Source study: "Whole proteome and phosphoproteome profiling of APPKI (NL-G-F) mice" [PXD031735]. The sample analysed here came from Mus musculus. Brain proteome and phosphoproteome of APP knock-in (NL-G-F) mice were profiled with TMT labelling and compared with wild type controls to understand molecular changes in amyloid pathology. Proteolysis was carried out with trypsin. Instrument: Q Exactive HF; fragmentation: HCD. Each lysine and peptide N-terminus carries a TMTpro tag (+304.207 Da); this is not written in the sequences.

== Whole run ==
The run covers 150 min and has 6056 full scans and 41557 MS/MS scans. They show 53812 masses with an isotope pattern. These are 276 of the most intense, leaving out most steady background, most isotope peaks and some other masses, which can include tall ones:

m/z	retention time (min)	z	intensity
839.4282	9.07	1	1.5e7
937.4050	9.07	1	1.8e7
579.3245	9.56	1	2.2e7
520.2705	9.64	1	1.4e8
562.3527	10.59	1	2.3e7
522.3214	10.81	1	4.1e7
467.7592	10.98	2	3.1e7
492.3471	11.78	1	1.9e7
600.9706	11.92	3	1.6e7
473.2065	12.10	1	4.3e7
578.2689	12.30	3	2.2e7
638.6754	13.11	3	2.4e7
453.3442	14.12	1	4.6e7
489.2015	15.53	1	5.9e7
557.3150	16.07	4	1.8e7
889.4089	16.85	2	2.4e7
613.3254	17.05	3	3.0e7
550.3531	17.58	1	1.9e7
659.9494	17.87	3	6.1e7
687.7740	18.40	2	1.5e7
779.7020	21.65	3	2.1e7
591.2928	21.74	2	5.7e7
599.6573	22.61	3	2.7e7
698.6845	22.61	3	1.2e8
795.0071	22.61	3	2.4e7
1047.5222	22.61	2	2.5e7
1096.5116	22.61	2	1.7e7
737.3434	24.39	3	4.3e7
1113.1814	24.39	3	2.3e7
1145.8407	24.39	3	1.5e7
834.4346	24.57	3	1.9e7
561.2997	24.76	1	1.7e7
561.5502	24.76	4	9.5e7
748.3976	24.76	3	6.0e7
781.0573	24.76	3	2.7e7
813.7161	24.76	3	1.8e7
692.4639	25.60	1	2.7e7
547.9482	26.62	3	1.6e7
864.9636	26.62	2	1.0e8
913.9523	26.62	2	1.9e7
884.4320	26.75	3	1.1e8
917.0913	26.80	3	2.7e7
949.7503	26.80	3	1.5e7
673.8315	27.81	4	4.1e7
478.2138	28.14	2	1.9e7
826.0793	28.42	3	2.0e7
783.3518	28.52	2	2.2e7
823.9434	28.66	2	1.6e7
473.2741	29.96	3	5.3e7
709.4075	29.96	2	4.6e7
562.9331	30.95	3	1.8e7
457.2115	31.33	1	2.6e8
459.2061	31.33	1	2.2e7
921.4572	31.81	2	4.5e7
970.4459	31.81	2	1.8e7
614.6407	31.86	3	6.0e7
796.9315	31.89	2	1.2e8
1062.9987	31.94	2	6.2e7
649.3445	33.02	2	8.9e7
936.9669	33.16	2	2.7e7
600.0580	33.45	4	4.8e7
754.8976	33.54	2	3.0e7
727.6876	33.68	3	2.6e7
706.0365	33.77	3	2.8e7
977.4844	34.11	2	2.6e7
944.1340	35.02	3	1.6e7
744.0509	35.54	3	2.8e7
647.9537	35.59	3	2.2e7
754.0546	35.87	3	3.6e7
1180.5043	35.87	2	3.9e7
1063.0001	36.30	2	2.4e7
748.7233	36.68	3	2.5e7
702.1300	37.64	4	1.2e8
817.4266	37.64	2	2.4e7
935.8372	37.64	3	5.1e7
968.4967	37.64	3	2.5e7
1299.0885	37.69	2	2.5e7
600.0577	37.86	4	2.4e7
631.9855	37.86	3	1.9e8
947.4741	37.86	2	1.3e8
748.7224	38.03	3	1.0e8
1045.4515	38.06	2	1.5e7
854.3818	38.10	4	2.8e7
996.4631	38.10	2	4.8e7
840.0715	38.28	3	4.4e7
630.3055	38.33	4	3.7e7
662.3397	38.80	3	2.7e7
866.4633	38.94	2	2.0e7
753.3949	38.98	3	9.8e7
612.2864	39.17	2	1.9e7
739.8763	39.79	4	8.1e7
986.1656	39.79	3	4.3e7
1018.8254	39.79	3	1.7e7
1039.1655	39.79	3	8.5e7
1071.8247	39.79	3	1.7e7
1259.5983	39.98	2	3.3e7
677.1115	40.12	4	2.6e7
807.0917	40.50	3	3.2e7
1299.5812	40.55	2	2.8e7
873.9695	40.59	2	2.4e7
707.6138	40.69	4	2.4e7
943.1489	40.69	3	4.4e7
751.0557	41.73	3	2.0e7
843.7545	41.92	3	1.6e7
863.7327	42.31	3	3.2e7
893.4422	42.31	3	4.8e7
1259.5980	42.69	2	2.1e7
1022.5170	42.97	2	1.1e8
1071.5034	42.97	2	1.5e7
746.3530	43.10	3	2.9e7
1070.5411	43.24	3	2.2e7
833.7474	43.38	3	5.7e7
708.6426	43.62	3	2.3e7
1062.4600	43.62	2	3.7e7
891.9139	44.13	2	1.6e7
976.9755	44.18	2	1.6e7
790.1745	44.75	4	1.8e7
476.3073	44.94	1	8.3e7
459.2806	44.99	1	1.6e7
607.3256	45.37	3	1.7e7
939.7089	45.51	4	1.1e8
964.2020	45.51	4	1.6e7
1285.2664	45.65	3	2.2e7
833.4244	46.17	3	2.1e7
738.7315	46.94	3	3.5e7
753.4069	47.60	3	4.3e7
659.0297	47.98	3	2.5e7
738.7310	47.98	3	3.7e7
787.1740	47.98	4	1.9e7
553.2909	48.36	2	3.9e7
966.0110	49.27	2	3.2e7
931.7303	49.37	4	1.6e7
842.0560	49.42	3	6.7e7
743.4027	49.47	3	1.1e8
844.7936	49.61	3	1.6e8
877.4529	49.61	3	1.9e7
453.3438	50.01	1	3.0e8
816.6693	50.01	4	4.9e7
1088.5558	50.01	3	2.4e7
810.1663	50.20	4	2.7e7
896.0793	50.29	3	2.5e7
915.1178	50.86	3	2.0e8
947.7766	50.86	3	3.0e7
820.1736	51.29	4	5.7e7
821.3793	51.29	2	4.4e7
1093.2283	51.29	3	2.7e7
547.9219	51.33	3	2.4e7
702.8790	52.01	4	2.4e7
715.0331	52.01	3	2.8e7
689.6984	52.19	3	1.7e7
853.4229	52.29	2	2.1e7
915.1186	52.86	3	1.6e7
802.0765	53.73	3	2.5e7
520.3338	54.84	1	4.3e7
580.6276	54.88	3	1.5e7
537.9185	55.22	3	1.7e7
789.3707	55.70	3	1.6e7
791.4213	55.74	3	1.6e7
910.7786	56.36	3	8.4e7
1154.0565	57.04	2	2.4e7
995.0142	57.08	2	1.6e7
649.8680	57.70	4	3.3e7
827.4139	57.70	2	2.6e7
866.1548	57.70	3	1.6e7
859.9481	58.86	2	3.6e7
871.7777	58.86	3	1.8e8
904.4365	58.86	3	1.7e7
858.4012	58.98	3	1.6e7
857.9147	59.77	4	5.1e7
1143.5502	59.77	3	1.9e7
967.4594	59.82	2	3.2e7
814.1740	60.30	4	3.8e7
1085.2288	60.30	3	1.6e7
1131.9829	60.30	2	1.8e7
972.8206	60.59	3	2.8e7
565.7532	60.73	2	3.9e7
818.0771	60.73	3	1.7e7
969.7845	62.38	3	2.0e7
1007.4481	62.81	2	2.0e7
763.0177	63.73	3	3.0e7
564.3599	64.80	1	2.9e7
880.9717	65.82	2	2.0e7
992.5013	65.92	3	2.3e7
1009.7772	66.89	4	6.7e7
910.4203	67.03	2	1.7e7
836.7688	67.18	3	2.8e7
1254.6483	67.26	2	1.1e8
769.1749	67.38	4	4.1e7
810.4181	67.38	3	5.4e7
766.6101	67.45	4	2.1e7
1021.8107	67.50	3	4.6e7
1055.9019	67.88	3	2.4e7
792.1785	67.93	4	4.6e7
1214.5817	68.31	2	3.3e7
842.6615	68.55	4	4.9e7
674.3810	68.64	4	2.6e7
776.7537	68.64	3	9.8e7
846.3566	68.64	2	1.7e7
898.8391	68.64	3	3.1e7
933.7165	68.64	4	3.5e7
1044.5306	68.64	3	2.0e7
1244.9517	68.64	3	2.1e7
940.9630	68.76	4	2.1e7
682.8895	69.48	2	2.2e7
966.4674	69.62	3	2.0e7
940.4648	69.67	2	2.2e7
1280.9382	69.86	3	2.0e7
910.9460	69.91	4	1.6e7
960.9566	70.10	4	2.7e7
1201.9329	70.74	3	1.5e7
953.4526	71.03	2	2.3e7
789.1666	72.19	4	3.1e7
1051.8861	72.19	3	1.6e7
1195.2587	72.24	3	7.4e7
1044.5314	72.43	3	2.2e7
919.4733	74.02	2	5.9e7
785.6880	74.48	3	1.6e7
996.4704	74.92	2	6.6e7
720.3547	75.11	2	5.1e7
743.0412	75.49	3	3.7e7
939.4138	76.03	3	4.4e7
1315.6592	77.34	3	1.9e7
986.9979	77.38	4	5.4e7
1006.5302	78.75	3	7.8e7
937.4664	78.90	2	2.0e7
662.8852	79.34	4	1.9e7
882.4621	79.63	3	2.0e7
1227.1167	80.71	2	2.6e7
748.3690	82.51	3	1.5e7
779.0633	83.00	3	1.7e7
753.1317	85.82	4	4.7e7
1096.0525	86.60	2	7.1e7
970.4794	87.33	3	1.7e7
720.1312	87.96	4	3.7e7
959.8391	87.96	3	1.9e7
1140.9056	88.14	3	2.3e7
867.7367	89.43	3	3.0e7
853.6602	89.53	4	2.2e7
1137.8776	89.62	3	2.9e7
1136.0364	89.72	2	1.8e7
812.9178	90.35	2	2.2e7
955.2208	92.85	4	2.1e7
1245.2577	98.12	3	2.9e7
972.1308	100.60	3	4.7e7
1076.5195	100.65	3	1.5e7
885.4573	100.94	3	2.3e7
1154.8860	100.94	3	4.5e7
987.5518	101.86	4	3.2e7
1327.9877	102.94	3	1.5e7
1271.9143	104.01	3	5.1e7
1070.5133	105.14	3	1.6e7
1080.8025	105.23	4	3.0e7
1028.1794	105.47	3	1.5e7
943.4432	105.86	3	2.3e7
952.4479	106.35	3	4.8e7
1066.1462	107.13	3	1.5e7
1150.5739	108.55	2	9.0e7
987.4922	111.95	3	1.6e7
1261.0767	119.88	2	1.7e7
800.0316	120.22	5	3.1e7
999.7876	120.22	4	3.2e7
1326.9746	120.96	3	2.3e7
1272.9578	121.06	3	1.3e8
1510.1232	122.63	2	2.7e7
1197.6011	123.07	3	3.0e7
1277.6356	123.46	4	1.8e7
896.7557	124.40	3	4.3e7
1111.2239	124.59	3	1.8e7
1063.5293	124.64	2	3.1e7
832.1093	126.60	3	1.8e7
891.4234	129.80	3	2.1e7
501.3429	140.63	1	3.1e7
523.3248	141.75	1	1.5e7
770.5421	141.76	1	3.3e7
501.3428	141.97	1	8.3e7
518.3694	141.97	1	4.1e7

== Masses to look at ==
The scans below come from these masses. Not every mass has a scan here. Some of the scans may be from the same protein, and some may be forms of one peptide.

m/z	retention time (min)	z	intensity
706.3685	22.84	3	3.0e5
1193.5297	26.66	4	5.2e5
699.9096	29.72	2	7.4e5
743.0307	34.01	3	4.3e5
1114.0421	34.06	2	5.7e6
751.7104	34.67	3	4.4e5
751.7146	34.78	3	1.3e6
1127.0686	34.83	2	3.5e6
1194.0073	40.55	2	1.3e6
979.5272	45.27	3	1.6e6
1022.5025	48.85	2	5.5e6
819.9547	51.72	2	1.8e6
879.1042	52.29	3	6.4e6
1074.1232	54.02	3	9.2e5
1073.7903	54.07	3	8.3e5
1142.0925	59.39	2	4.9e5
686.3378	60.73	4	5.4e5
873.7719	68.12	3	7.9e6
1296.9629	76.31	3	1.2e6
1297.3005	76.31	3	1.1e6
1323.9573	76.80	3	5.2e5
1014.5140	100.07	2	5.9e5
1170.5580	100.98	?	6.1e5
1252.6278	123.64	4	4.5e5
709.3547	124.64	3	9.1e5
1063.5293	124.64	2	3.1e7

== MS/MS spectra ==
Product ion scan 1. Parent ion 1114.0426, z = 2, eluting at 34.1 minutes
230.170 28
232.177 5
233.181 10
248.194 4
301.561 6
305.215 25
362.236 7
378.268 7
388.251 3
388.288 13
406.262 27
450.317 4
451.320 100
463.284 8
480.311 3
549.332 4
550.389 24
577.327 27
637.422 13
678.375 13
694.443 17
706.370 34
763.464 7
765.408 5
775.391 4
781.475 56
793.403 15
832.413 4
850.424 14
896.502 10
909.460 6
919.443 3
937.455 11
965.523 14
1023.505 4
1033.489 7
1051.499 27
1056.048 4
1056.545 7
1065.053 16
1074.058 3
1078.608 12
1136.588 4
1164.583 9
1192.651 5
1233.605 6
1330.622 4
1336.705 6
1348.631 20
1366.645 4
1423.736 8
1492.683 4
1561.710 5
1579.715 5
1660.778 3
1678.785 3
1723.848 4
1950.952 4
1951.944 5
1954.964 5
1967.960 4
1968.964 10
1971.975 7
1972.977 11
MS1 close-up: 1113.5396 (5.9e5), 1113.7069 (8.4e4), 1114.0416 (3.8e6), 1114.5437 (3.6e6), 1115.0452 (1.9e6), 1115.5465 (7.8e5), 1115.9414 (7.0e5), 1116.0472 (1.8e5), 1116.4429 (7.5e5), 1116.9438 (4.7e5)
What it could be:
#1 TGNESGSNLS[+79.9663]DSGSVK [99%]
Fragment matches:
- whole tag, 305.215
- a1, 378.268
- b1, 406.262
- y1, 451.320
- b2, 463.284
- a3, 549.332
- y2, 550.389
- b3, 577.327
- y3, 637.422
- a4, 678.375
- y4, 694.443
- b4, 706.370
- y5-H2O, 763.464
- a5, 765.408
- b5-H2O, 775.391
- y5, 781.475
- b5, 793.403
- b6-H2O, 832.413
- b6, 850.424
- y6, 896.502
- a7, 909.460
- b7-H2O, 919.443
- b7, 937.455
- y7-H3PO4, 965.523
- a8, 1023.505
- b8-H2O, 1033.489
- b8, 1051.499
- parent-H3PO4++, 1065.053
- y8-H3PO4, 1078.608
- a9, 1136.588
- b9, 1164.583
- y9-H3PO4, 1192.651
- b10-H3PO4, 1233.605
- y11-H3PO4, 1336.705
- b11-H3PO4, 1348.631
- y12-H3PO4, 1423.736
- b13-H3PO4, 1492.683
- b14-H3PO4, 1579.715
- b15-H3PO4, 1678.785
- y15-H3PO4, 1723.848

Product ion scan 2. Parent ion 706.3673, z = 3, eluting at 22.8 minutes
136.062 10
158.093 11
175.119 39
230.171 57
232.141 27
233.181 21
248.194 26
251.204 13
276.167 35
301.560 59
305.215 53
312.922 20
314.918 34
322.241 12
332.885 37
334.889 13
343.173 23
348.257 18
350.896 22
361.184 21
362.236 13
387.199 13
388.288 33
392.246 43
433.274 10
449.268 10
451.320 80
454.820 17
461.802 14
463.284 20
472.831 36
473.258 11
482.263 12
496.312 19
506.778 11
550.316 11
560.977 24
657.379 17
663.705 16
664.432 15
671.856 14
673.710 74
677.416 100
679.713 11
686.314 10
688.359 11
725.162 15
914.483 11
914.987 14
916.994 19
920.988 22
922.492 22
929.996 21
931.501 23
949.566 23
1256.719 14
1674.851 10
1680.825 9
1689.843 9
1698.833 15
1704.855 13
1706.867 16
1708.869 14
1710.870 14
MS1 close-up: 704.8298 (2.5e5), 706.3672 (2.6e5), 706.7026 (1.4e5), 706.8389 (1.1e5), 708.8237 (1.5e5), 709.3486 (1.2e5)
What it could be:
#1 GSTSS[+79.9663]TRLHEPEK [55%]
#2 GSTS[+79.9663]STRLHEPEK [40%]
Fragment matches, taking the likeliest candidate:
- whole tag, 305.215
- b1, 362.236
- b2, 449.268
- y1, 451.320
- b7-H3PO4++, 482.263
- b3, 550.316
- y8++, 657.379
- b10-H3PO4++, 671.856
- parent-H3PO4+++, 673.710
- y3, 677.416

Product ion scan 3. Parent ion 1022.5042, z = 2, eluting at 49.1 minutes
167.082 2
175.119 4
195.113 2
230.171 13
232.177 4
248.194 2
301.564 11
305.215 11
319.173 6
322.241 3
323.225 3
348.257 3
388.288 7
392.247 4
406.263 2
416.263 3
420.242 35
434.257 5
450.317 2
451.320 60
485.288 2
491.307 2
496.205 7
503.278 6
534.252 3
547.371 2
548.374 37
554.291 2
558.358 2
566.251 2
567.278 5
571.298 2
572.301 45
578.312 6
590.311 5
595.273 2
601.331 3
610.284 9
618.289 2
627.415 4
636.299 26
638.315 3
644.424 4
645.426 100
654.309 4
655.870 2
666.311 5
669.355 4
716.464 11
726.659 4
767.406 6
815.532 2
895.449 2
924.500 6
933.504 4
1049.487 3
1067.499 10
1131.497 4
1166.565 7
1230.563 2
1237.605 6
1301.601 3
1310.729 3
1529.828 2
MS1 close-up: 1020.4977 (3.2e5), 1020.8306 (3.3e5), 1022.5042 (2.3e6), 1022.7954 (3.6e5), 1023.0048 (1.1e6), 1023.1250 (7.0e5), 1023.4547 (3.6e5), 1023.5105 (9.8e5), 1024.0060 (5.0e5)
What it could be:
#1 DM[+15.9949]S[+79.9663]PPEGDVAPPK [99%]
Fragment matches:
- internal-PP, 195.113
- whole tag, 305.215
- a1, 392.247
- b1, 420.242
- y1, 451.320
- y7-H2O++, 485.288
- internal-PPEGD, 496.205
- b2-CH4SO, 503.278
- y2, 548.374
- b2, 567.278
- internal-PPEGDV, 595.273
- y3-H2O, 627.415
- b3-H3PO4, 636.299
- y3, 645.426
- y10++, 655.870
- y4, 716.464
- y5, 815.532
- b8-H3PO4, 1131.497
- b9-H3PO4, 1230.563
- b10-H3PO4, 1301.601
- y10, 1310.729

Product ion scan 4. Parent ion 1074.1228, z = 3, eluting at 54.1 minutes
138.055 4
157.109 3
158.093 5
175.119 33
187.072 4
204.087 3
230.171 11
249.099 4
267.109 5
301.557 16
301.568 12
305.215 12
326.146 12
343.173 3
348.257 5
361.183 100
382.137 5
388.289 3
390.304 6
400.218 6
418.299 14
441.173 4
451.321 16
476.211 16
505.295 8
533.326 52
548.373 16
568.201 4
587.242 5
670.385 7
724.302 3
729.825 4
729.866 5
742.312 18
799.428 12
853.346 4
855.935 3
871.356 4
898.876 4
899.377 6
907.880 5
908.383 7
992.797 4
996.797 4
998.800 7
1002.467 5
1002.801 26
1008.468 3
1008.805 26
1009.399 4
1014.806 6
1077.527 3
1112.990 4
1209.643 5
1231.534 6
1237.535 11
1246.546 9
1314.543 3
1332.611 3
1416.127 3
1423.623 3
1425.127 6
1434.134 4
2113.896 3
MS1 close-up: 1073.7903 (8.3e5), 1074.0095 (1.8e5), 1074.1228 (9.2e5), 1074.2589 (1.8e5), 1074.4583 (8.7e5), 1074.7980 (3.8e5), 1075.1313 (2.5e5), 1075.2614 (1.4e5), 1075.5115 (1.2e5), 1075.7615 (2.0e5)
What it could be:
#1 LDHELS[+79.9663]LDRESEAGTGSS[+79.9663]EHEDGER isolated at M+1 [35%]
#2 LDHELS[+79.9663]LDRESEAGT[+79.9663]GSSEHEDGER isolated at M+1 [30%]
#3 LDHELS[+79.9663]LDRESEAGTGS[+79.9663]SEHEDGER isolated at M+1 [25%]
#4 another sequence or form [10%]
Fragment matches, taking the likeliest candidate:
- y1-H2O, 157.109
- y1-NH3, 158.093
- y1, 175.119
- internal-GE, 187.072
- internal-HE-H2O, 249.099
- internal-HE, 267.109
- whole tag, 305.215
- y3-H2O, 343.173
- y3, 361.183
- internal-DHE, 382.137
- a1, 390.304
- b4++, 400.218
- b1, 418.299
- y4, 476.211
- b2, 533.326
- y5-H2O, 587.242
- b3, 670.385
- y6-H2O, 724.302
- y6, 742.312
- b4, 799.428
- y7-H2O, 853.346
- b12-H3PO4++, 855.935
- y7, 871.356
- y17-H3PO4++, 907.880
- y17-H3PO4++ M+1, 908.383
- b8-H3PO4, 1209.643

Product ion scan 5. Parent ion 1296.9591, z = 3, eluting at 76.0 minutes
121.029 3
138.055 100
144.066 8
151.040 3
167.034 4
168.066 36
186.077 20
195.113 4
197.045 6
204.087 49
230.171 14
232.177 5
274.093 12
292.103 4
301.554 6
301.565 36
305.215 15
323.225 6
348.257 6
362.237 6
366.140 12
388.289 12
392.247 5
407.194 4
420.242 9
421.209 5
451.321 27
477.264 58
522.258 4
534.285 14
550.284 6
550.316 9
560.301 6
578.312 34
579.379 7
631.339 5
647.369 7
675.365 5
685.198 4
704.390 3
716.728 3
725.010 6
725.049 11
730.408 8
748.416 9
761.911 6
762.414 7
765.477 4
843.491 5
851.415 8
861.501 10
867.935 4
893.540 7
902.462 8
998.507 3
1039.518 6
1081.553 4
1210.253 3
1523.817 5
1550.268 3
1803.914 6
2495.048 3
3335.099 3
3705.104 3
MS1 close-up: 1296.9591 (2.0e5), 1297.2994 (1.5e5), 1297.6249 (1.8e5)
What it could be:
#1 GDTPPPETITDTNLETPS[+79.9663]DTERQDQSVQK isolated at M+1 [80%]
#2 another sequence or form [20%]
Fragment matches:
- whole tag, 305.215
- b1, 362.237
- internal-PPPE, 421.209
- y1, 451.321
- b2, 477.264
- internal-PPPET, 522.258
- a3, 550.316
- b3-H2O, 560.301
- b3, 578.312
- y2, 579.379
- a4, 647.369
- b4, 675.365
- y10++, 761.911
- y10++ M+1, 762.414
- y4, 765.477
- y5, 893.540
- y13-H3PO4++, 902.462
- b7, 998.507
- b8-H2O, 1081.553
- y13-H3PO4, 1803.914

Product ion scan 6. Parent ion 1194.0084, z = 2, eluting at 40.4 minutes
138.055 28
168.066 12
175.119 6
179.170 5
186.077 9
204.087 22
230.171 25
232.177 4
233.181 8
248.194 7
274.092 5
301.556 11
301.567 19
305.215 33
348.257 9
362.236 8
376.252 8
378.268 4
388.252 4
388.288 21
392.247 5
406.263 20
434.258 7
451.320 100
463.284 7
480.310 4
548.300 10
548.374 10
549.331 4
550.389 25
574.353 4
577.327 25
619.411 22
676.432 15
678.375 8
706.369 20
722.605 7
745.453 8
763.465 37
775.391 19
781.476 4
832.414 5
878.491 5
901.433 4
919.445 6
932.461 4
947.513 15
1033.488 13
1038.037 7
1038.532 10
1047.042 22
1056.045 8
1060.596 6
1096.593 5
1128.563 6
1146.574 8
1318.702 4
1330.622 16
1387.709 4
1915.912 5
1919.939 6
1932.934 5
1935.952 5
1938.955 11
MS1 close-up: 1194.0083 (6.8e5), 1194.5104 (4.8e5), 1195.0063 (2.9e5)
Compared with scan 1, the neutral mass is about 159.93 Da heavier. The peaks in common include that scan's b1, b2, b3, b4, y1 and y2.
What it could be:
#1 TGNES[+79.9663]GSNLS[+79.9663]DSGS[+79.9663]VK [60%]
#2 TGNESGS[+79.9663]NLS[+79.9663]DSGS[+79.9663]VK [35%]
Fragment matches, taking the likeliest candidate:
- whole tag, 305.215
- a1, 378.268
- b1, 406.263
- y1, 451.320
- b2, 463.284
- a3, 549.331
- y2, 550.389
- b3, 577.327
- y3-H3PO4, 619.411
- y4-H3PO4, 676.432
- a4, 678.375
- b4, 706.369
- y5-H3PO4, 763.465
- b5-H3PO4, 775.391
- b6-H3PO4, 832.414
- y6-H3PO4, 878.491
- b7-H3PO4, 919.445
- b8-H3PO4, 1033.488
- b9-H3PO4, 1146.574

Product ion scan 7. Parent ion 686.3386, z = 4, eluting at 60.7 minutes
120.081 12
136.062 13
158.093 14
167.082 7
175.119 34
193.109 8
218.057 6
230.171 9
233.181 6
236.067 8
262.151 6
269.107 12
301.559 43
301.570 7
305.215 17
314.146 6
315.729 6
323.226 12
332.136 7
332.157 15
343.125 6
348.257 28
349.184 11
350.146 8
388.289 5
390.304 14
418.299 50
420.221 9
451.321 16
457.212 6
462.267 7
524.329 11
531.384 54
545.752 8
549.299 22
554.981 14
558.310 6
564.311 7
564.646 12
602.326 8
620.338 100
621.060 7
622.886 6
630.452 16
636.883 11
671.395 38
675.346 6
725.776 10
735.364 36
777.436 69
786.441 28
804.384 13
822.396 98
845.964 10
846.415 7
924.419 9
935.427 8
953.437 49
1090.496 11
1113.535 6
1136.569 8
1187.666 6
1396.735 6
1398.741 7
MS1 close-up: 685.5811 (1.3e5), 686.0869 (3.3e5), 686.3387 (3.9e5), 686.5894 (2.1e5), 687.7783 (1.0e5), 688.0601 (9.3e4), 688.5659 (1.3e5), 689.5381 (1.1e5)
What it could be:
#1 ILVSSSRPQS[+79.9663]PDHMSDASISSR isolated at M+1 [70%]
#2 ILVS[+79.9663]SSRPQSPDHMSDASISSR isolated at M+1 [15%]
#3 ILVSS[+79.9663]SRPQSPDHMSDASISSR isolated at M+1 [5%]
Fragment matches, taking the likeliest candidate:
- y1-NH3, 158.093
- y1, 175.119
- y2, 262.151
- internal-HM, 269.107
- whole tag, 305.215
- y3-NH3, 332.157
- y3, 349.184
- internal-PDH, 350.146
- a1, 390.304
- b1, 418.299
- y4, 462.267
- b7++, 524.329
- b2, 531.384
- y10++, 545.752
- y5, 549.299
- y6-H2O, 602.326
- y6, 620.338
- b3, 630.452
- b9++, 636.883
- b10-H3PO4++, 671.395
- y7, 735.364
- b12-H3PO4++, 777.436
- y8-H2O, 804.384
- y8, 822.396
- b13-H3PO4++, 845.964
- y9-H2O, 935.427
- y9, 953.437
- y10, 1090.496
- y21-H3PO4++, 1113.535

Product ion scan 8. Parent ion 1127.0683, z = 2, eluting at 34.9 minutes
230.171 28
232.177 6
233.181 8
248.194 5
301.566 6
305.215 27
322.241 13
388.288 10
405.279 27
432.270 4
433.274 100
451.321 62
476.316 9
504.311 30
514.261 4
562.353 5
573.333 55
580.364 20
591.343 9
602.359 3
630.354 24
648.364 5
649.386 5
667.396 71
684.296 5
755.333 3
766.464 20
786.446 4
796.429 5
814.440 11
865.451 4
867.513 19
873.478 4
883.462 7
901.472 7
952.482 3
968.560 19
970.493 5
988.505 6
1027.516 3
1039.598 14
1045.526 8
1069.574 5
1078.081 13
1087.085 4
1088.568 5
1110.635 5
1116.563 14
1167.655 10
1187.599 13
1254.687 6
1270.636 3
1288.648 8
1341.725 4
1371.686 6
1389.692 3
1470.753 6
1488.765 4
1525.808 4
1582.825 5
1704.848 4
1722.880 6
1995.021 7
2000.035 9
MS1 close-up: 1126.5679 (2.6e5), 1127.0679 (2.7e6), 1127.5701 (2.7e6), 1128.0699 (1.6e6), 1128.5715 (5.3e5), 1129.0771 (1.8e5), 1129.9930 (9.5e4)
What it could be:
#1 QASGPS[+79.9663]SSGAATTVSEK [50%]
#2 QAS[+79.9663]GPSSSGAATTVSEK [45%]
Fragment matches, taking the likeliest candidate:
- whole tag, 305.215
- a1, 405.279
- b1, 433.274
- y1, 451.321
- a2, 476.316
- b2, 504.311
- y2-H2O, 562.353
- b3-H2O, 573.333
- y2, 580.364
- b3, 591.343
- b4-H2O, 630.354
- b4, 648.364
- y3-H2O, 649.386
- y3, 667.396
- y4, 766.464
- b6-H3PO4, 814.440
- y5, 867.513
- b7-H3PO4, 901.472
- y6, 968.560
- b8-H3PO4, 988.505
- y7, 1039.598
- b9-H3PO4, 1045.526
- parent-H3PO4++, 1078.081
- y8, 1110.635
- b10-H3PO4, 1116.563
- y9, 1167.655
- b11-H3PO4, 1187.599
- y10, 1254.687
- b12-H3PO4, 1288.648
- y11, 1341.725
- b13-H3PO4, 1389.692
- b14-H3PO4, 1488.765
- b16-H3PO4, 1704.848
- y16-H3PO4, 1722.880

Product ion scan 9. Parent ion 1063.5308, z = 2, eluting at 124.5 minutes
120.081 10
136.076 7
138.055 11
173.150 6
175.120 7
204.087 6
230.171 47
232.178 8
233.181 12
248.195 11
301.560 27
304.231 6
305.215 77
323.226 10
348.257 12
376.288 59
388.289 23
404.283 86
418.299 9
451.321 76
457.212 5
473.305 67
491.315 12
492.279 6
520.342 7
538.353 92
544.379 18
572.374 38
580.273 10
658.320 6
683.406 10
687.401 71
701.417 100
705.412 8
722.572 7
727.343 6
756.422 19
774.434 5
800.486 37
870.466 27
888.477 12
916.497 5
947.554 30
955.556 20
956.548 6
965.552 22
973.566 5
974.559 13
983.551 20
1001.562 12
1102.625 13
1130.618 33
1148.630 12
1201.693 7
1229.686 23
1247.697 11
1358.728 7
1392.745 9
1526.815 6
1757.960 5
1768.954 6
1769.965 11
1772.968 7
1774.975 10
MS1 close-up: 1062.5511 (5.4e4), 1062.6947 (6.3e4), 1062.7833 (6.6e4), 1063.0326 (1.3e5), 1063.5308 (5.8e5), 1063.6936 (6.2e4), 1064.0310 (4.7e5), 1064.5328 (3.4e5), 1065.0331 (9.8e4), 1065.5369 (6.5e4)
What it could be:
#1 VS[+79.9663]VDS[+79.9663]NLFVYSK [90%]
#2 VS[+79.9663]VDSNLFVYS[+79.9663]K [5%]
Fragment matches, taking the likeliest candidate:
- imm F, 120.081
- imm Y, 136.076
- whole tag, 305.215
- a1, 376.288
- b1, 404.283
- y1, 451.321
- b2-H3PO4, 473.305
- y2-H2O, 520.342
- y2, 538.353
- b3-H3PO4, 572.374
- y3-H2O, 683.406
- b4-H3PO4, 687.401
- y3, 701.417
- y4, 800.486
- y5, 947.554
- y9-H3PO4, 1358.728

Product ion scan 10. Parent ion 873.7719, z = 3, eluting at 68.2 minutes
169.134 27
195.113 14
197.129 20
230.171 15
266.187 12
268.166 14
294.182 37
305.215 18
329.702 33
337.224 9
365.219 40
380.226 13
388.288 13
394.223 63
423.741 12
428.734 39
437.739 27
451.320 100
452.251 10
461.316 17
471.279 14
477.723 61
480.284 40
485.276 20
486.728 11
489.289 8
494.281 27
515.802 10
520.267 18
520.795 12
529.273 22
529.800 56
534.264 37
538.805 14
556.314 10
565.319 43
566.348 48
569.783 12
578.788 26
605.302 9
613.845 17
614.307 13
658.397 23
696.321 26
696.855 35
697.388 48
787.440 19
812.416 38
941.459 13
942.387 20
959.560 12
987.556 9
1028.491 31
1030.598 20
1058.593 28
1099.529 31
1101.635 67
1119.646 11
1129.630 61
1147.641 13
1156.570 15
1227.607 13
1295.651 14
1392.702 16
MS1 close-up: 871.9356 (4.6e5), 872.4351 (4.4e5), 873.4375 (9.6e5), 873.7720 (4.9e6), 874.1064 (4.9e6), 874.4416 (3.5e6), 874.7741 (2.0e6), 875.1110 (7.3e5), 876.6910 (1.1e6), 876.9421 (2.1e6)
What it could be:
#1 RQS[+79.9663]ESIAAPPVASEDMDK [99%]
Fragment matches:
- internal-PV-CO, 169.134
- internal-PP, 195.113
- internal-PV, 197.129
- internal-PVA, 268.166
- internal-PPV, 294.182
- whole tag, 305.215
- b3-H3PO4++, 329.702
- internal-APPV, 365.219
- b4-H3PO4++, 394.223
- b5-H3PO4++, 437.739
- y1, 451.320
- internal-PPVAS, 452.251
- b1, 461.316
- b5-H2O++, 477.723
- b5++, 486.728
- b6-H3PO4++, 494.281
- b7-H3PO4++, 529.800
- b6-H2O++, 534.264
- b8-H3PO4++, 565.319
- y2, 566.348
- b7-H2O++, 569.783
- b7++, 578.788
- b8-H2O++, 605.302
- b9-H3PO4++, 613.845
- b8++, 614.307
- b3-H3PO4, 658.397
- y10++, 696.855
- y3, 697.388
- b4-H3PO4, 787.440
- y4, 812.416
- y5, 941.459
- b6-H3PO4, 987.556
- y6, 1028.491
- b7-H3PO4, 1058.593
- y7, 1099.529
- b8-H3PO4, 1129.630
- b7, 1156.570
- b8, 1227.607
- y9, 1295.651
- y10, 1392.702

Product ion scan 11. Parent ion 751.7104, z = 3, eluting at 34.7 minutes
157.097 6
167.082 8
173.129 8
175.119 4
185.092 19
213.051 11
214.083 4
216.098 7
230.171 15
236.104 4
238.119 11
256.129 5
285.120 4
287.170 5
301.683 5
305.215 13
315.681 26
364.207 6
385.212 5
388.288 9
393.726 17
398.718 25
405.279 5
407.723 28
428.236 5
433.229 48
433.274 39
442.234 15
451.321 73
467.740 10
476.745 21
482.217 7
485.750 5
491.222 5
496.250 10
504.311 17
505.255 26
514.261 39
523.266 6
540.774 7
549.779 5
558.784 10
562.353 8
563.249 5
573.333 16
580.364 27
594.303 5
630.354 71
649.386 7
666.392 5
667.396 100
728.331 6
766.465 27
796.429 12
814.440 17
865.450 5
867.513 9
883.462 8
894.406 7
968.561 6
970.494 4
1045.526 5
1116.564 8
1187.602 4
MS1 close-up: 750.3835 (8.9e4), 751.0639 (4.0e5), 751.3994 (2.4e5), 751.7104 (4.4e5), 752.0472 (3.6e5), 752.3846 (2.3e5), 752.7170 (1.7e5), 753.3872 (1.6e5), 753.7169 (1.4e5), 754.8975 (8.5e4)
What it could be:
#1 QAS[+79.9663]GPSSSGAATTVSEK [99%]
Fragment matches:
- internal-PS-CO, 157.097
- internal-PS-H2O, 167.082
- internal-PS, 185.092
- internal-SGA, 216.098
- whole tag, 305.215
- a1, 405.279
- b1, 433.274
- y1, 451.321
- b2, 504.311
- y2-H2O, 562.353
- b3-H3PO4, 573.333
- y2, 580.364
- b4-H3PO4, 630.354
- y3-H2O, 649.386
- y3, 667.396
- b4, 728.331
- y4, 766.465
- b6-H3PO4, 814.440
- y5, 867.513
- b6-H2O, 894.406
- y6, 968.561
- b9-H3PO4, 1045.526
- b10-H3PO4, 1116.564
- b11-H3PO4, 1187.602

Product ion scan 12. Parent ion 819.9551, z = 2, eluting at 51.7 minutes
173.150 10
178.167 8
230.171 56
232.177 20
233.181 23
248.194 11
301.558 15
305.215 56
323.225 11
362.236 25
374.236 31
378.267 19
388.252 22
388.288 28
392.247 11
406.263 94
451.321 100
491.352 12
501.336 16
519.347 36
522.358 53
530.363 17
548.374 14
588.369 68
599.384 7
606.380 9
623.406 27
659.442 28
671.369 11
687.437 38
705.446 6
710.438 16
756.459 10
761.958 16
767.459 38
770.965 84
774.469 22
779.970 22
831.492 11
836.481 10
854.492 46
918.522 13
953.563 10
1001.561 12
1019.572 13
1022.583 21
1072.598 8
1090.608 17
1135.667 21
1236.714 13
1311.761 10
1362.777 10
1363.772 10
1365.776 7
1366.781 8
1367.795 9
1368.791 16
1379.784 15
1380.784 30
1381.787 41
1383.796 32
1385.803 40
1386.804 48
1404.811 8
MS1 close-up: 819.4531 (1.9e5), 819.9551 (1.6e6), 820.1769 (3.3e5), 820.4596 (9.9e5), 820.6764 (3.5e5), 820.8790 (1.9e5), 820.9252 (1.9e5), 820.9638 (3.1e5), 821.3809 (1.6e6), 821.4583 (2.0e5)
What it could be:
#1 TIS[+79.9663]VSGSTAK [95%]
Fragment matches:
- whole tag, 305.215
- a1, 378.267
- b1, 406.263
- y1, 451.321
- a2, 491.352
- b2-H2O, 501.336
- b2, 519.347
- y2, 522.358
- b3-H3PO4, 588.369
- y3-NH3, 606.380
- y3, 623.406
- b4-H3PO4, 687.437
- y4, 710.438
- y5, 767.459
- parent-H3PO4++, 770.965
- b5-H3PO4, 774.469
- b6-H3PO4, 831.492
- y6-H2O, 836.481
- y6, 854.492
- b7-H3PO4, 918.522
- y7, 953.563
- b8-H3PO4, 1019.572
- y8-H3PO4, 1022.583
- b9-H3PO4, 1090.608
- y9-H3PO4, 1135.667

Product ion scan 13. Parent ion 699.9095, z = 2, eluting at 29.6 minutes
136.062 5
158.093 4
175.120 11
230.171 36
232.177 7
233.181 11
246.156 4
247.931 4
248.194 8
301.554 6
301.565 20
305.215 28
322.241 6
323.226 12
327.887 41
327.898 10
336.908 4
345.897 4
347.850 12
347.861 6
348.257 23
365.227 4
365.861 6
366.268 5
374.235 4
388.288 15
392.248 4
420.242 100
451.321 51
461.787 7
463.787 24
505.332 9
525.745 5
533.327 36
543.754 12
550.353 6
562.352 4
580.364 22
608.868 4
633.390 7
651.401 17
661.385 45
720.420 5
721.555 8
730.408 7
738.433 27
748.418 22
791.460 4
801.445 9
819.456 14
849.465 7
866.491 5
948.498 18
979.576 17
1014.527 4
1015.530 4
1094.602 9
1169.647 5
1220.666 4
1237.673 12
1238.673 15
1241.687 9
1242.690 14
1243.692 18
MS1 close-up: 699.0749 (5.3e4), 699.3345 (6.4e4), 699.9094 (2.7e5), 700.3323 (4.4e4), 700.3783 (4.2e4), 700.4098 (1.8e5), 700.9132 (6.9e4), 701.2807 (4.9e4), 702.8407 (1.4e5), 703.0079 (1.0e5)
What it could be:
#1 DLQSAEK [99%]
Fragment matches:
- whole tag, 305.215
- a1, 392.248
- b1, 420.242
- y1, 451.321
- a2, 505.332
- b2, 533.327
- y2-H2O, 562.352
- y2, 580.364
- a3, 633.390
- y3, 651.401
- b3, 661.385
- y4-H2O, 720.420
- b4-H2O, 730.408
- y4, 738.433
- b4, 748.418
- a5, 791.460
- b5-H2O, 801.445
- b5, 819.456
- y5-NH3, 849.465
- y5, 866.491
- b6, 948.498
- y6, 979.576

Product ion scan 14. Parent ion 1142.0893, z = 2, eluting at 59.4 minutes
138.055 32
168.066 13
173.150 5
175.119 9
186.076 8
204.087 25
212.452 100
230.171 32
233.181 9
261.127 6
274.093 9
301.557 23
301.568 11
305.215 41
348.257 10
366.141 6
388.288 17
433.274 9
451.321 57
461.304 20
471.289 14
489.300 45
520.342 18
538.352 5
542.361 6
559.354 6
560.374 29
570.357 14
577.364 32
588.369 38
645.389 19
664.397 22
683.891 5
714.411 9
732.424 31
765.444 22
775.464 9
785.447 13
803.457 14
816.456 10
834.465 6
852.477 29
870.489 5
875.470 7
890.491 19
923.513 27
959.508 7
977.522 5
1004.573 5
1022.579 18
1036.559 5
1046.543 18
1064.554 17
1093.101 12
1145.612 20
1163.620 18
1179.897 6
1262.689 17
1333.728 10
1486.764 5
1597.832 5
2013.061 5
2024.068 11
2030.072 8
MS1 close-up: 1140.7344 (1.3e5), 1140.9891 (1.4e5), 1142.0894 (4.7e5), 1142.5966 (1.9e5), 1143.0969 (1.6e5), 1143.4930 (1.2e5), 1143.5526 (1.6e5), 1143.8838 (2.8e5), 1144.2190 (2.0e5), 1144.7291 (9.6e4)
What it could be:
#1 PSVGSASSSVVASTSGS[+79.9663]K [80%]
#2 PSVGSASSSVVASTS[+79.9663]GSK [15%]
Fragment matches, taking the likeliest candidate:
- whole tag, 305.215
- y1, 451.321
- a2, 461.304
- b2-H2O, 471.289
- b2, 489.300
- y2-H3PO4, 520.342
- a3, 560.374
- b3-H2O, 570.357
- y3-H3PO4, 577.364
- b3, 588.369
- b4, 645.389
- y4-H3PO4, 664.397
- b5-H2O, 714.411
- b5, 732.424
- y5-H3PO4, 765.444
- a6, 775.464
- b6-H2O, 785.447
- b6, 803.457
- y6-H3PO4, 852.477
- b7, 890.491
- y7-H3PO4, 923.513
- b8-H2O, 959.508
- b8, 977.522
- y8-H3PO4, 1022.579
- a9, 1036.559
- b9-H2O, 1046.543
- b9, 1064.554
- parent-H3PO4++, 1093.101
- b10-H2O, 1145.612
- b10, 1163.620
- b11, 1262.689
- b12, 1333.728
- y15-H3PO4, 1597.832

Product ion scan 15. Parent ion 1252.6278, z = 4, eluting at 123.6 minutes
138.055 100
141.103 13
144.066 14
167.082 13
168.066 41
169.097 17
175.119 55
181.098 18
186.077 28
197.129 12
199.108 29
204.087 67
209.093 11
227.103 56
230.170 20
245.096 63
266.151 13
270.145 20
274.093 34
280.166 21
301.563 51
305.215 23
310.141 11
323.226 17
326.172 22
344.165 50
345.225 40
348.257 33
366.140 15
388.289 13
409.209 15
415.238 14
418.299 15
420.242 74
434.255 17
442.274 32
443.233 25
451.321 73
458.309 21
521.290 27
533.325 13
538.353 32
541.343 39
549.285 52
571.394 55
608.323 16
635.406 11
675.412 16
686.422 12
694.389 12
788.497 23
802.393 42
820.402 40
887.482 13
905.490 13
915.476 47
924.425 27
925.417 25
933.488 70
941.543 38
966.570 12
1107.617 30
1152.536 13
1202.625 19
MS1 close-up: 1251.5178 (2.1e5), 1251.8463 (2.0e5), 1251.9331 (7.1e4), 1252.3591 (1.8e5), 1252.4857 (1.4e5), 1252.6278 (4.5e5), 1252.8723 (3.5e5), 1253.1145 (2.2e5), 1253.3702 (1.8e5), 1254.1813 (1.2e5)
What it could be: unassigned

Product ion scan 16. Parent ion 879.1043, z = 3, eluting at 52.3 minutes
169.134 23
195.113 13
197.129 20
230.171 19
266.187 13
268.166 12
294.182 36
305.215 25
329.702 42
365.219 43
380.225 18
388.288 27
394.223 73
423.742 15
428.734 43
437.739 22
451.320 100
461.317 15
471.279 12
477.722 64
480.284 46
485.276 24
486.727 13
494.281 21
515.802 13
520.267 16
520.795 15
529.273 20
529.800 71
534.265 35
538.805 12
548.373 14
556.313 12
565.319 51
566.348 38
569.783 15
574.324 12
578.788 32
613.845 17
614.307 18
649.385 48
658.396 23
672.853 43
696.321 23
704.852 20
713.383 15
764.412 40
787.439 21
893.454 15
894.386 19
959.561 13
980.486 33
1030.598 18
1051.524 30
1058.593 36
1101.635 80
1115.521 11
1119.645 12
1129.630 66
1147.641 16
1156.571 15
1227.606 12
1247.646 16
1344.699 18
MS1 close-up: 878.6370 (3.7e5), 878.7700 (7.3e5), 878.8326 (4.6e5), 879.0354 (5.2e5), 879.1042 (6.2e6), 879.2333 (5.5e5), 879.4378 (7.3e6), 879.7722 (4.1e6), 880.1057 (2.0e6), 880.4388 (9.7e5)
Relative to scan 10, the neutral mass is about 16.00 Da heavier. Shared peaks include that scan's b1, b5++, b7, b7++, b8, b8++, y1 and y2. Moved by the same mass, divided by the ion's charge: scan 10's y3 to 713.383, y7 to 1115.521, y10++ to 704.852.
What it could be:
#1 RQS[+79.9663]ESIAAPPVASEDM[+15.9949]DK [99%]
Fragment matches:
- internal-PV-CO, 169.134
- internal-PP, 195.113
- internal-PV, 197.129
- internal-PVA, 268.166
- internal-PPV, 294.182
- whole tag, 305.215
- b3-H3PO4++, 329.702
- internal-APPV, 365.219
- b4-H3PO4++, 394.223
- b5-H3PO4++, 437.739
- y1, 451.320
- b1, 461.317
- b5-H2O++, 477.722
- b5++, 486.727
- b6-H3PO4++, 494.281
- b7-H3PO4++, 529.800
- b6-H2O++, 534.265
- b8-H3PO4++, 565.319
- y2, 566.348
- b7-H2O++, 569.783
- b7++, 578.788
- b9-H3PO4++, 613.845
- b8++, 614.307
- y3-CH4SO, 649.385
- b3-H3PO4, 658.396
- y10-CH4SO++, 672.853
- y10++, 704.852
- y3, 713.383
- y4-CH4SO, 764.412
- b4-H3PO4, 787.439
- y5-CH4SO, 893.454
- y6-CH4SO, 980.486
- y7-CH4SO, 1051.524
- b7-H3PO4, 1058.593
- y7, 1115.521
- b8-H3PO4, 1129.630
- b7, 1156.571
- b8, 1227.606
- y9-CH4SO, 1247.646
- y10-CH4SO, 1344.699

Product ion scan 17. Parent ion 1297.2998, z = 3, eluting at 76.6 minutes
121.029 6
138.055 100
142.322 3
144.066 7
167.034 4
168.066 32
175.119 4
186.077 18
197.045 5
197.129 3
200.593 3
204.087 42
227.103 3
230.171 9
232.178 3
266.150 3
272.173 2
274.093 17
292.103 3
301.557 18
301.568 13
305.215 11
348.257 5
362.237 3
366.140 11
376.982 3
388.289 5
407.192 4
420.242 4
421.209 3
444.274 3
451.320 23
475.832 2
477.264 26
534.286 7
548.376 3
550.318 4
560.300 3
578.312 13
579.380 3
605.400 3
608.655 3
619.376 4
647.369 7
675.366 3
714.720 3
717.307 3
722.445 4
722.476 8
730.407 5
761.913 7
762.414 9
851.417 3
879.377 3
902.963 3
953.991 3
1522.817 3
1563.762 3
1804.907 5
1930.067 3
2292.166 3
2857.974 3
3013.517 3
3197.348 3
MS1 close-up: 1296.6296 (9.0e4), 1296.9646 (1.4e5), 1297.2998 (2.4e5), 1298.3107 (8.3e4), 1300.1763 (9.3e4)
What it could be:
#1 GDTPPPET[+79.9663]ITDTNLETPSDTERQDQSVQK isolated at M+2 [30%]
#2 GDTPPPETITDTNLET[+79.9663]PSDTERQDQSVQK isolated at M+2 [25%]
#3 GDTPPPETIT[+79.9663]DTNLETPSDTERQDQSVQK isolated at M+2 [15%]
#4 GDTPPPETITDT[+79.9663]NLETPSDTERQDQSVQK isolated at M+2 [15%]
#5 another sequence or form [15%]
Fragment matches, taking the likeliest candidate:
- whole tag, 305.215
- b1, 362.237
- y1, 451.320
- b2, 477.264
- a3, 550.318
- b3-H2O, 560.300
- b3, 578.312
- y2, 579.380
- a4, 647.369
- b4, 675.366
- y10++, 761.913
- y10++ M+1, 762.414
- y13-NH3++, 902.963
- y10, 1522.817
- y13-NH3, 1804.907

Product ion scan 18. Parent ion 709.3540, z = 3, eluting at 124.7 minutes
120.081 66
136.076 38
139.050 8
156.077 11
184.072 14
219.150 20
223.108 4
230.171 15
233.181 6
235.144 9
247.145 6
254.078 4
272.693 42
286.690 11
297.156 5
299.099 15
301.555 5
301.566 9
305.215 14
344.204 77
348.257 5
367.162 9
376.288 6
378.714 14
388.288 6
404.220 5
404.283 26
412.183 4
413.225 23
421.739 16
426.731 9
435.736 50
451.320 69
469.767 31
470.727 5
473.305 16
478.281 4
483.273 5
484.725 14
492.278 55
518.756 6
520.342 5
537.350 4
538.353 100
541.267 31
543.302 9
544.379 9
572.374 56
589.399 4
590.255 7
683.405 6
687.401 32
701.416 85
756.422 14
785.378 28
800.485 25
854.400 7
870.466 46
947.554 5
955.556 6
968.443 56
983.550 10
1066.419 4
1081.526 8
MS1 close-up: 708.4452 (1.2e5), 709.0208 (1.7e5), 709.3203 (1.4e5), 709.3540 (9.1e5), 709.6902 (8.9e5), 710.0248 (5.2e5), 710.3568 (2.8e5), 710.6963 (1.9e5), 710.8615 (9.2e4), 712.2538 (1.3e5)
The same neutral mass as scan 9, in a different charge state and at about the same time. The peaks in common include that scan's b1, y1, y2, y3, y4 and y5.
What it could be:
#1 VS[+79.9663]VDS[+79.9663]NLFVYSK [99%]
Fragment matches:
- imm F, 120.081
- imm Y, 136.076
- internal-FV-CO, 219.150
- internal-FV, 247.145
- whole tag, 305.215
- a1, 376.288
- b1, 404.283
- y1, 451.320
- b2-H3PO4, 473.305
- y2-H2O, 520.342
- y2, 538.353
- b3-H3PO4, 572.374
- y3-H2O, 683.405
- b4-H3PO4, 687.401
- y3, 701.416
- b4, 785.378
- y4, 800.485
- b5-H3PO4, 854.400
- y5, 947.554
- b6-H3PO4, 968.443
- b6, 1066.419
- b7-H3PO4, 1081.526

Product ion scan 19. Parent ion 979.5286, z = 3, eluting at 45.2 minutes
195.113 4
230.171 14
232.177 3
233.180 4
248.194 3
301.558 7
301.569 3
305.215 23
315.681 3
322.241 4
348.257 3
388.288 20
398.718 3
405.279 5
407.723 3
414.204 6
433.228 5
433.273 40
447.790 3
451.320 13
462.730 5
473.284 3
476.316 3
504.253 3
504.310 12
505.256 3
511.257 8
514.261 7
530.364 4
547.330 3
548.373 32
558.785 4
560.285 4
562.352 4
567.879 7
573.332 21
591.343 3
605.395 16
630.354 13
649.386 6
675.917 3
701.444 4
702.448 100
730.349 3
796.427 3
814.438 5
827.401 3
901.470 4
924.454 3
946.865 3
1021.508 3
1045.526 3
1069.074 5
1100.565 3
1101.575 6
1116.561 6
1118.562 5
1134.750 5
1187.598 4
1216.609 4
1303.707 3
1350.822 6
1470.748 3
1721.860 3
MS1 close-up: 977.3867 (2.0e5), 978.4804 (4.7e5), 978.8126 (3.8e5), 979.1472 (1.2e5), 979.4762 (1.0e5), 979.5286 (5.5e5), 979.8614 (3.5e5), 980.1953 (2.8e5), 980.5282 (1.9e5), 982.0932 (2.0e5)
Compared with scan 11, this peptide measures about 683.45 Da heavier. Recurring here: that scan's b1, b2 and y1. Moved by the same mass: scan 11's y3 to 1350.822 (y7 here).
What it could be:
#1 QAS[+79.9663]GPSSSGAATTVSEKPGPK [70%]
#2 QASGPS[+79.9663]SSGAATTVSEKPGPK [25%]
Fragment matches, taking the likeliest candidate:
- whole tag, 305.215
- a1, 405.279
- b1, 433.273
- y1, 451.320
- a2, 476.316
- b2, 504.310
- y2-H2O, 530.364
- y2, 548.373
- internal-EK, 562.352
- y5++, 567.879
- b3-H3PO4, 573.332
- y3, 605.395
- b4-H3PO4, 630.354
- internal-SEK, 649.386
- y7++, 675.917
- y4, 702.448
- b6-H3PO4, 814.438
- b7-H3PO4, 901.470
- parent-H3PO4+++, 946.865
- b9-H3PO4, 1045.526
- b17-H3PO4++, 1069.074
- b10-H3PO4, 1116.561
- y5, 1134.750
- b11-H3PO4, 1187.598
- y7, 1350.822

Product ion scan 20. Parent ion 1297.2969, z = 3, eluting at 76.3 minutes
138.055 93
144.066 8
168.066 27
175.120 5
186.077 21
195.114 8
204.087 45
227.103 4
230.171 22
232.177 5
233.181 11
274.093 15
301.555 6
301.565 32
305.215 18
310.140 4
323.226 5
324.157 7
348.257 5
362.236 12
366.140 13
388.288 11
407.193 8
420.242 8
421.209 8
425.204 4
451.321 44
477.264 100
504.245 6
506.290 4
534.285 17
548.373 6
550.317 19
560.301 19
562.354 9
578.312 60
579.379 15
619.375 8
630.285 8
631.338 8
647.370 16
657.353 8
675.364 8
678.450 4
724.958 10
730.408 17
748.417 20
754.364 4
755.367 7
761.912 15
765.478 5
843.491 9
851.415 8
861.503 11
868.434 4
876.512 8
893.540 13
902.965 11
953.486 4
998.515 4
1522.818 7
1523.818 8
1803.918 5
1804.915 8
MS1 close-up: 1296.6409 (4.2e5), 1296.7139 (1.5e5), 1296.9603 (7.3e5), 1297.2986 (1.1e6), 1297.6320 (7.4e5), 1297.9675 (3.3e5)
What it could be:
#1 GDTPPPET[+79.9663]ITDTNLETPSDTERQDQSVQK isolated at M+2 [55%]
#2 GDTPPPETIT[+79.9663]DTNLETPSDTERQDQSVQK isolated at M+2 [15%]
#3 GDTPPPETITDTNLET[+79.9663]PSDTERQDQSVQK isolated at M+2 [10%]
#4 GDTPPPETITDTNLETPS[+79.9663]DTERQDQSVQK isolated at M+2 [5%]
#5 another sequence or form [15%]
Fragment matches, taking the likeliest candidate:
- whole tag, 305.215
- internal-PPE, 324.157
- b1, 362.236
- internal-PPPE, 421.209
- y1, 451.321
- b2, 477.264
- a3, 550.317
- b3-H2O, 560.301
- y2-NH3, 562.354
- b3, 578.312
- y2, 579.379
- a4, 647.370
- b4-H2O, 657.353
- b4, 675.364
- y3, 678.450
- y10++, 761.912
- y4, 765.478
- y5-NH3, 876.512
- y5, 893.540
- y14-NH3++, 953.486
- b7, 998.515
- y10, 1522.818
- y10 M+1, 1523.818
- y13-H2O, 1803.918
- y13-NH3, 1804.915

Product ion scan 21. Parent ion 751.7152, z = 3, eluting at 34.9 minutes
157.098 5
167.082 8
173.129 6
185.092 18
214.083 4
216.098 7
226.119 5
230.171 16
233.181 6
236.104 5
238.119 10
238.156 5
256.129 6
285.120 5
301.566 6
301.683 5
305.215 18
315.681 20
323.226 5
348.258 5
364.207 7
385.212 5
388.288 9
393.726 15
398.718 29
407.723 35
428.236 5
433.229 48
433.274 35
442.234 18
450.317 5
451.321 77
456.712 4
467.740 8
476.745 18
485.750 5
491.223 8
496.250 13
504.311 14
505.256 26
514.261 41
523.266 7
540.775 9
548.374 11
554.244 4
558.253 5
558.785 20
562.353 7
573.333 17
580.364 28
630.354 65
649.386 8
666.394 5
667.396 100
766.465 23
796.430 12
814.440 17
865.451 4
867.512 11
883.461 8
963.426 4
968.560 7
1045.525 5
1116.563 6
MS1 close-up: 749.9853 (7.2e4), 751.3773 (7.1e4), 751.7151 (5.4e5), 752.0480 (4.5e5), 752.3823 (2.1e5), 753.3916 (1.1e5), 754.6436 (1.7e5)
Same precursor as scan 11 and at about the same time. Recurring here: scan 11's b1, b2, y1, y2, y3, y4, y5 and y6.
What it could be:
#1 QAS[+79.9663]GPSSSGAATTVSEK [99%]
Fragment matches:
- internal-PS-CO, 157.098
- internal-PS-H2O, 167.082
- internal-PS, 185.092
- internal-SGA, 216.098
- whole tag, 305.215
- b1, 433.274
- y1, 451.321
- b2, 504.311
- y2-H2O, 562.353
- b3-H3PO4, 573.333
- y2, 580.364
- b4-H3PO4, 630.354
- y3-H2O, 649.386
- y3, 667.396
- y4, 766.465
- b6-H3PO4, 814.440
- y5, 867.512
- y6, 968.560
- b9-H3PO4, 1045.525
- b10-H3PO4, 1116.563

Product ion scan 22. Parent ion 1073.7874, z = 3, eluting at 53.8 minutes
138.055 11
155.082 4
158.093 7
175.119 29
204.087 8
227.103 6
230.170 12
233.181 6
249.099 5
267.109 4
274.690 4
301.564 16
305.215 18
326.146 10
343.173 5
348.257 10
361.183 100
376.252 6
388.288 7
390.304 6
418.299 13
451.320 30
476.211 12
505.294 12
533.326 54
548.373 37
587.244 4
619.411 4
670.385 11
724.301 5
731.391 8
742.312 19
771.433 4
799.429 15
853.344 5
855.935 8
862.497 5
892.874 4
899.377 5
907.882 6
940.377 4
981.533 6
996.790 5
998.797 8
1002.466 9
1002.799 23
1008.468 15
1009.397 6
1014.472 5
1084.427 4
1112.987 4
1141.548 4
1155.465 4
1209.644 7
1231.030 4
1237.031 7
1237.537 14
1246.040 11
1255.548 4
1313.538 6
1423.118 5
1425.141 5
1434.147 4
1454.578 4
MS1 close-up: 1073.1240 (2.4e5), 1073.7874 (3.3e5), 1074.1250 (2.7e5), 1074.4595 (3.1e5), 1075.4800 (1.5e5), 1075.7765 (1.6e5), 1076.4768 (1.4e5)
What it could be:
#1 LDHELS[+79.9663]LDRESEAGTGSS[+79.9663]EHEDGER [80%]
#2 LDHELS[+79.9663]LDRESEAGTGS[+79.9663]SEHEDGER [15%]
Fragment matches, taking the likeliest candidate:
- y1-NH3, 158.093
- y1, 175.119
- internal-HE-H2O, 249.099
- internal-HE, 267.109
- whole tag, 305.215
- y3-H2O, 343.173
- y3, 361.183
- a1, 390.304
- b1, 418.299
- y4, 476.211
- b2, 533.326
- y5-H2O, 587.244
- b3, 670.385
- y6-H2O, 724.301
- y6, 742.312
- a4, 771.433
- b4, 799.429
- y7-H2O, 853.344
- b12-H3PO4++, 855.935
- y17-H3PO4++, 907.882
- y8-H3PO4, 940.377
- b6-H3PO4, 981.533
- y10-H3PO4, 1084.427
- b8-H3PO4, 1209.644
- y13-H3PO4, 1313.538

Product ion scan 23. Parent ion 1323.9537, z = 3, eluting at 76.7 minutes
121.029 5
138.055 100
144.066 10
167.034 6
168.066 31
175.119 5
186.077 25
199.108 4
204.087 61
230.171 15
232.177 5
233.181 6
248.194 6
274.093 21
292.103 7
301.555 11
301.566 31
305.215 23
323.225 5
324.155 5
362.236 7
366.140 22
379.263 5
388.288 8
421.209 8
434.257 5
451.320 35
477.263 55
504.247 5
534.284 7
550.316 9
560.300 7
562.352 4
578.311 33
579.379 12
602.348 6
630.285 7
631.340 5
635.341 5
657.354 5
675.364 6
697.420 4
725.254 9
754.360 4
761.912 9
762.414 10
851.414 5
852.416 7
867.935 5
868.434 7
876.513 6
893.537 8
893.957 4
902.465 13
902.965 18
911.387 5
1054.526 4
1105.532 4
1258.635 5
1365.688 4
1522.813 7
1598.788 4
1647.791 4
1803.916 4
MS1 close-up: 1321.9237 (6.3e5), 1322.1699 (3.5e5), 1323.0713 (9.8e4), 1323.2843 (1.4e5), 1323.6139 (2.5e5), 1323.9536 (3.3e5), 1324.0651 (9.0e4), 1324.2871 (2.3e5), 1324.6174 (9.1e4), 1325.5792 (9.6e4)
What it could be:
#1 GDTPPPET[+79.9663]ITDTNLETPS[+79.9663]DTERQDQSVQK isolated at M+2 [50%]
#2 GDTPPPETIT[+79.9663]DTNLETPS[+79.9663]DTERQDQSVQK isolated at M+2 [15%]
#3 GDTPPPETITDTNLET[+79.9663]PS[+79.9663]DTERQDQSVQK isolated at M+2 [10%]
#4 another sequence or form [25%]
Fragment matches, taking the likeliest candidate:
- whole tag, 305.215
- internal-PPE, 324.155
- b1, 362.236
- internal-PPPE, 421.209
- y1, 451.320
- b2, 477.263
- a3, 550.316
- b3-H2O, 560.300
- y2-NH3, 562.352
- b3, 578.311
- y2, 579.379
- b4-H2O, 657.354
- b4, 675.364
- y10++, 761.912
- y10++ M+1, 762.414
- y5-NH3, 876.513
- y5, 893.537
- y13-H3PO4++, 902.465
- y13-H3PO4++ M+1, 902.965
- y10, 1522.813
- y13-H3PO4, 1803.916

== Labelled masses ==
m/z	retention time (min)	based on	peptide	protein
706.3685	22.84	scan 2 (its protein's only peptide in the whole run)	GSTSS[+79.9663]TRLHEPEK (site uncertain)	Sirpa (rests on one peptide)
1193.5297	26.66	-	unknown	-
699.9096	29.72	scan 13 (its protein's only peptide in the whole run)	DLQSAEK	Syt1 (rests on one peptide)
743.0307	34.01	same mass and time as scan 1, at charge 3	TGNESGSNLS[+79.9663]DSGSVK	Clip2
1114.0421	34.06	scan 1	TGNESGSNLS[+79.9663]DSGSVK	Clip2
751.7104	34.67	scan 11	QAS[+79.9663]GPSSSGAATTVSEK	Clip2
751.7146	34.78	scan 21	QAS[+79.9663]GPSSSGAATTVSEK	Clip2
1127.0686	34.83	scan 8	QASGPS[+79.9663]SSGAATTVSEK (site uncertain)	Clip2
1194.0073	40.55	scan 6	TGNES[+79.9663]GSNLS[+79.9663]DSGS[+79.9663]VK (site uncertain)	Clip2
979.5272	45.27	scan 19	QAS[+79.9663]GPSSSGAATTVSEKPGPK (site uncertain)	Clip2
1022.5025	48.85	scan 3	DM[+15.9949]S[+79.9663]PPEGDVAPPK	Cracdl
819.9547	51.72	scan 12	TIS[+79.9663]VSGSTAK	Dmxl2
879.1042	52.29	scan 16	RQS[+79.9663]ESIAAPPVASEDM[+15.9949]DK	Dmxl2
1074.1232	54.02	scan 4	LDHELS[+79.9663]LDRESEAGTGSS[+79.9663]EHEDGER isolated at M+1 (site uncertain)	Dmxl2
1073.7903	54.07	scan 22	LDHELS[+79.9663]LDRESEAGTGSS[+79.9663]EHEDGER (site uncertain)	Dmxl2
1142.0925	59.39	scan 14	PSVGSASSSVVASTSGS[+79.9663]K (site uncertain)	Clip2
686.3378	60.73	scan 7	ILVSSSRPQS[+79.9663]PDHMSDASISSR isolated at M+1 (site uncertain)	Cracdl
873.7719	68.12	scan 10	RQS[+79.9663]ESIAAPPVASEDMDK	Dmxl2
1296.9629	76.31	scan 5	GDTPPPETITDTNLETPS[+79.9663]DTERQDQSVQK isolated at M+1 (uncertain)	Cracdl, if the peptide is right
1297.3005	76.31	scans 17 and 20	GDTPPPET[+79.9663]ITDTNLETPSDTERQDQSVQK isolated at M+2 (site uncertain)	Cracdl
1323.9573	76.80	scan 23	GDTPPPET[+79.9663]ITDTNLETPS[+79.9663]DTERQDQSVQK isolated at M+2 (uncertain)	Cracdl, if the peptide is right
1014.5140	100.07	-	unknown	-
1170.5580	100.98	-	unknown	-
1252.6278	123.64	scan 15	unknown	-
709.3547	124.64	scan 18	VS[+79.9663]VDS[+79.9663]NLFVYSK	Dmxl2
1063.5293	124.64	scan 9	VS[+79.9663]VDS[+79.9663]NLFVYSK (site uncertain)	Dmxl2

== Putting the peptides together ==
- Scans 1, 6, 8, 11, 14, 19 and 21: 4 peptides of CAP-Gly domain-containing linker protein 2 (Clip2, Q9Z0H8). These scans cover residues 23-40, 48-68 and 199-214 of its 1047 residues.
- Scans 3, 7, 17 and 20: 3 peptides of Capping protein inhibiting regulator of actin like (Cracdl, E9Q3M9). These scans cover residues 180-201, 505-517 and 658-686 of its 1175 residues. Scans 5 and 23 may belong here too.
- Scans 4, 9, 10, 12, 16, 18 and 22: 4 peptides of DmX-like protein 2 (Dmxl2, Q8BPN8). These scans cover residues 446-470, 1140-1151, 1397-1406 and 2392-2409 of its 3032 residues.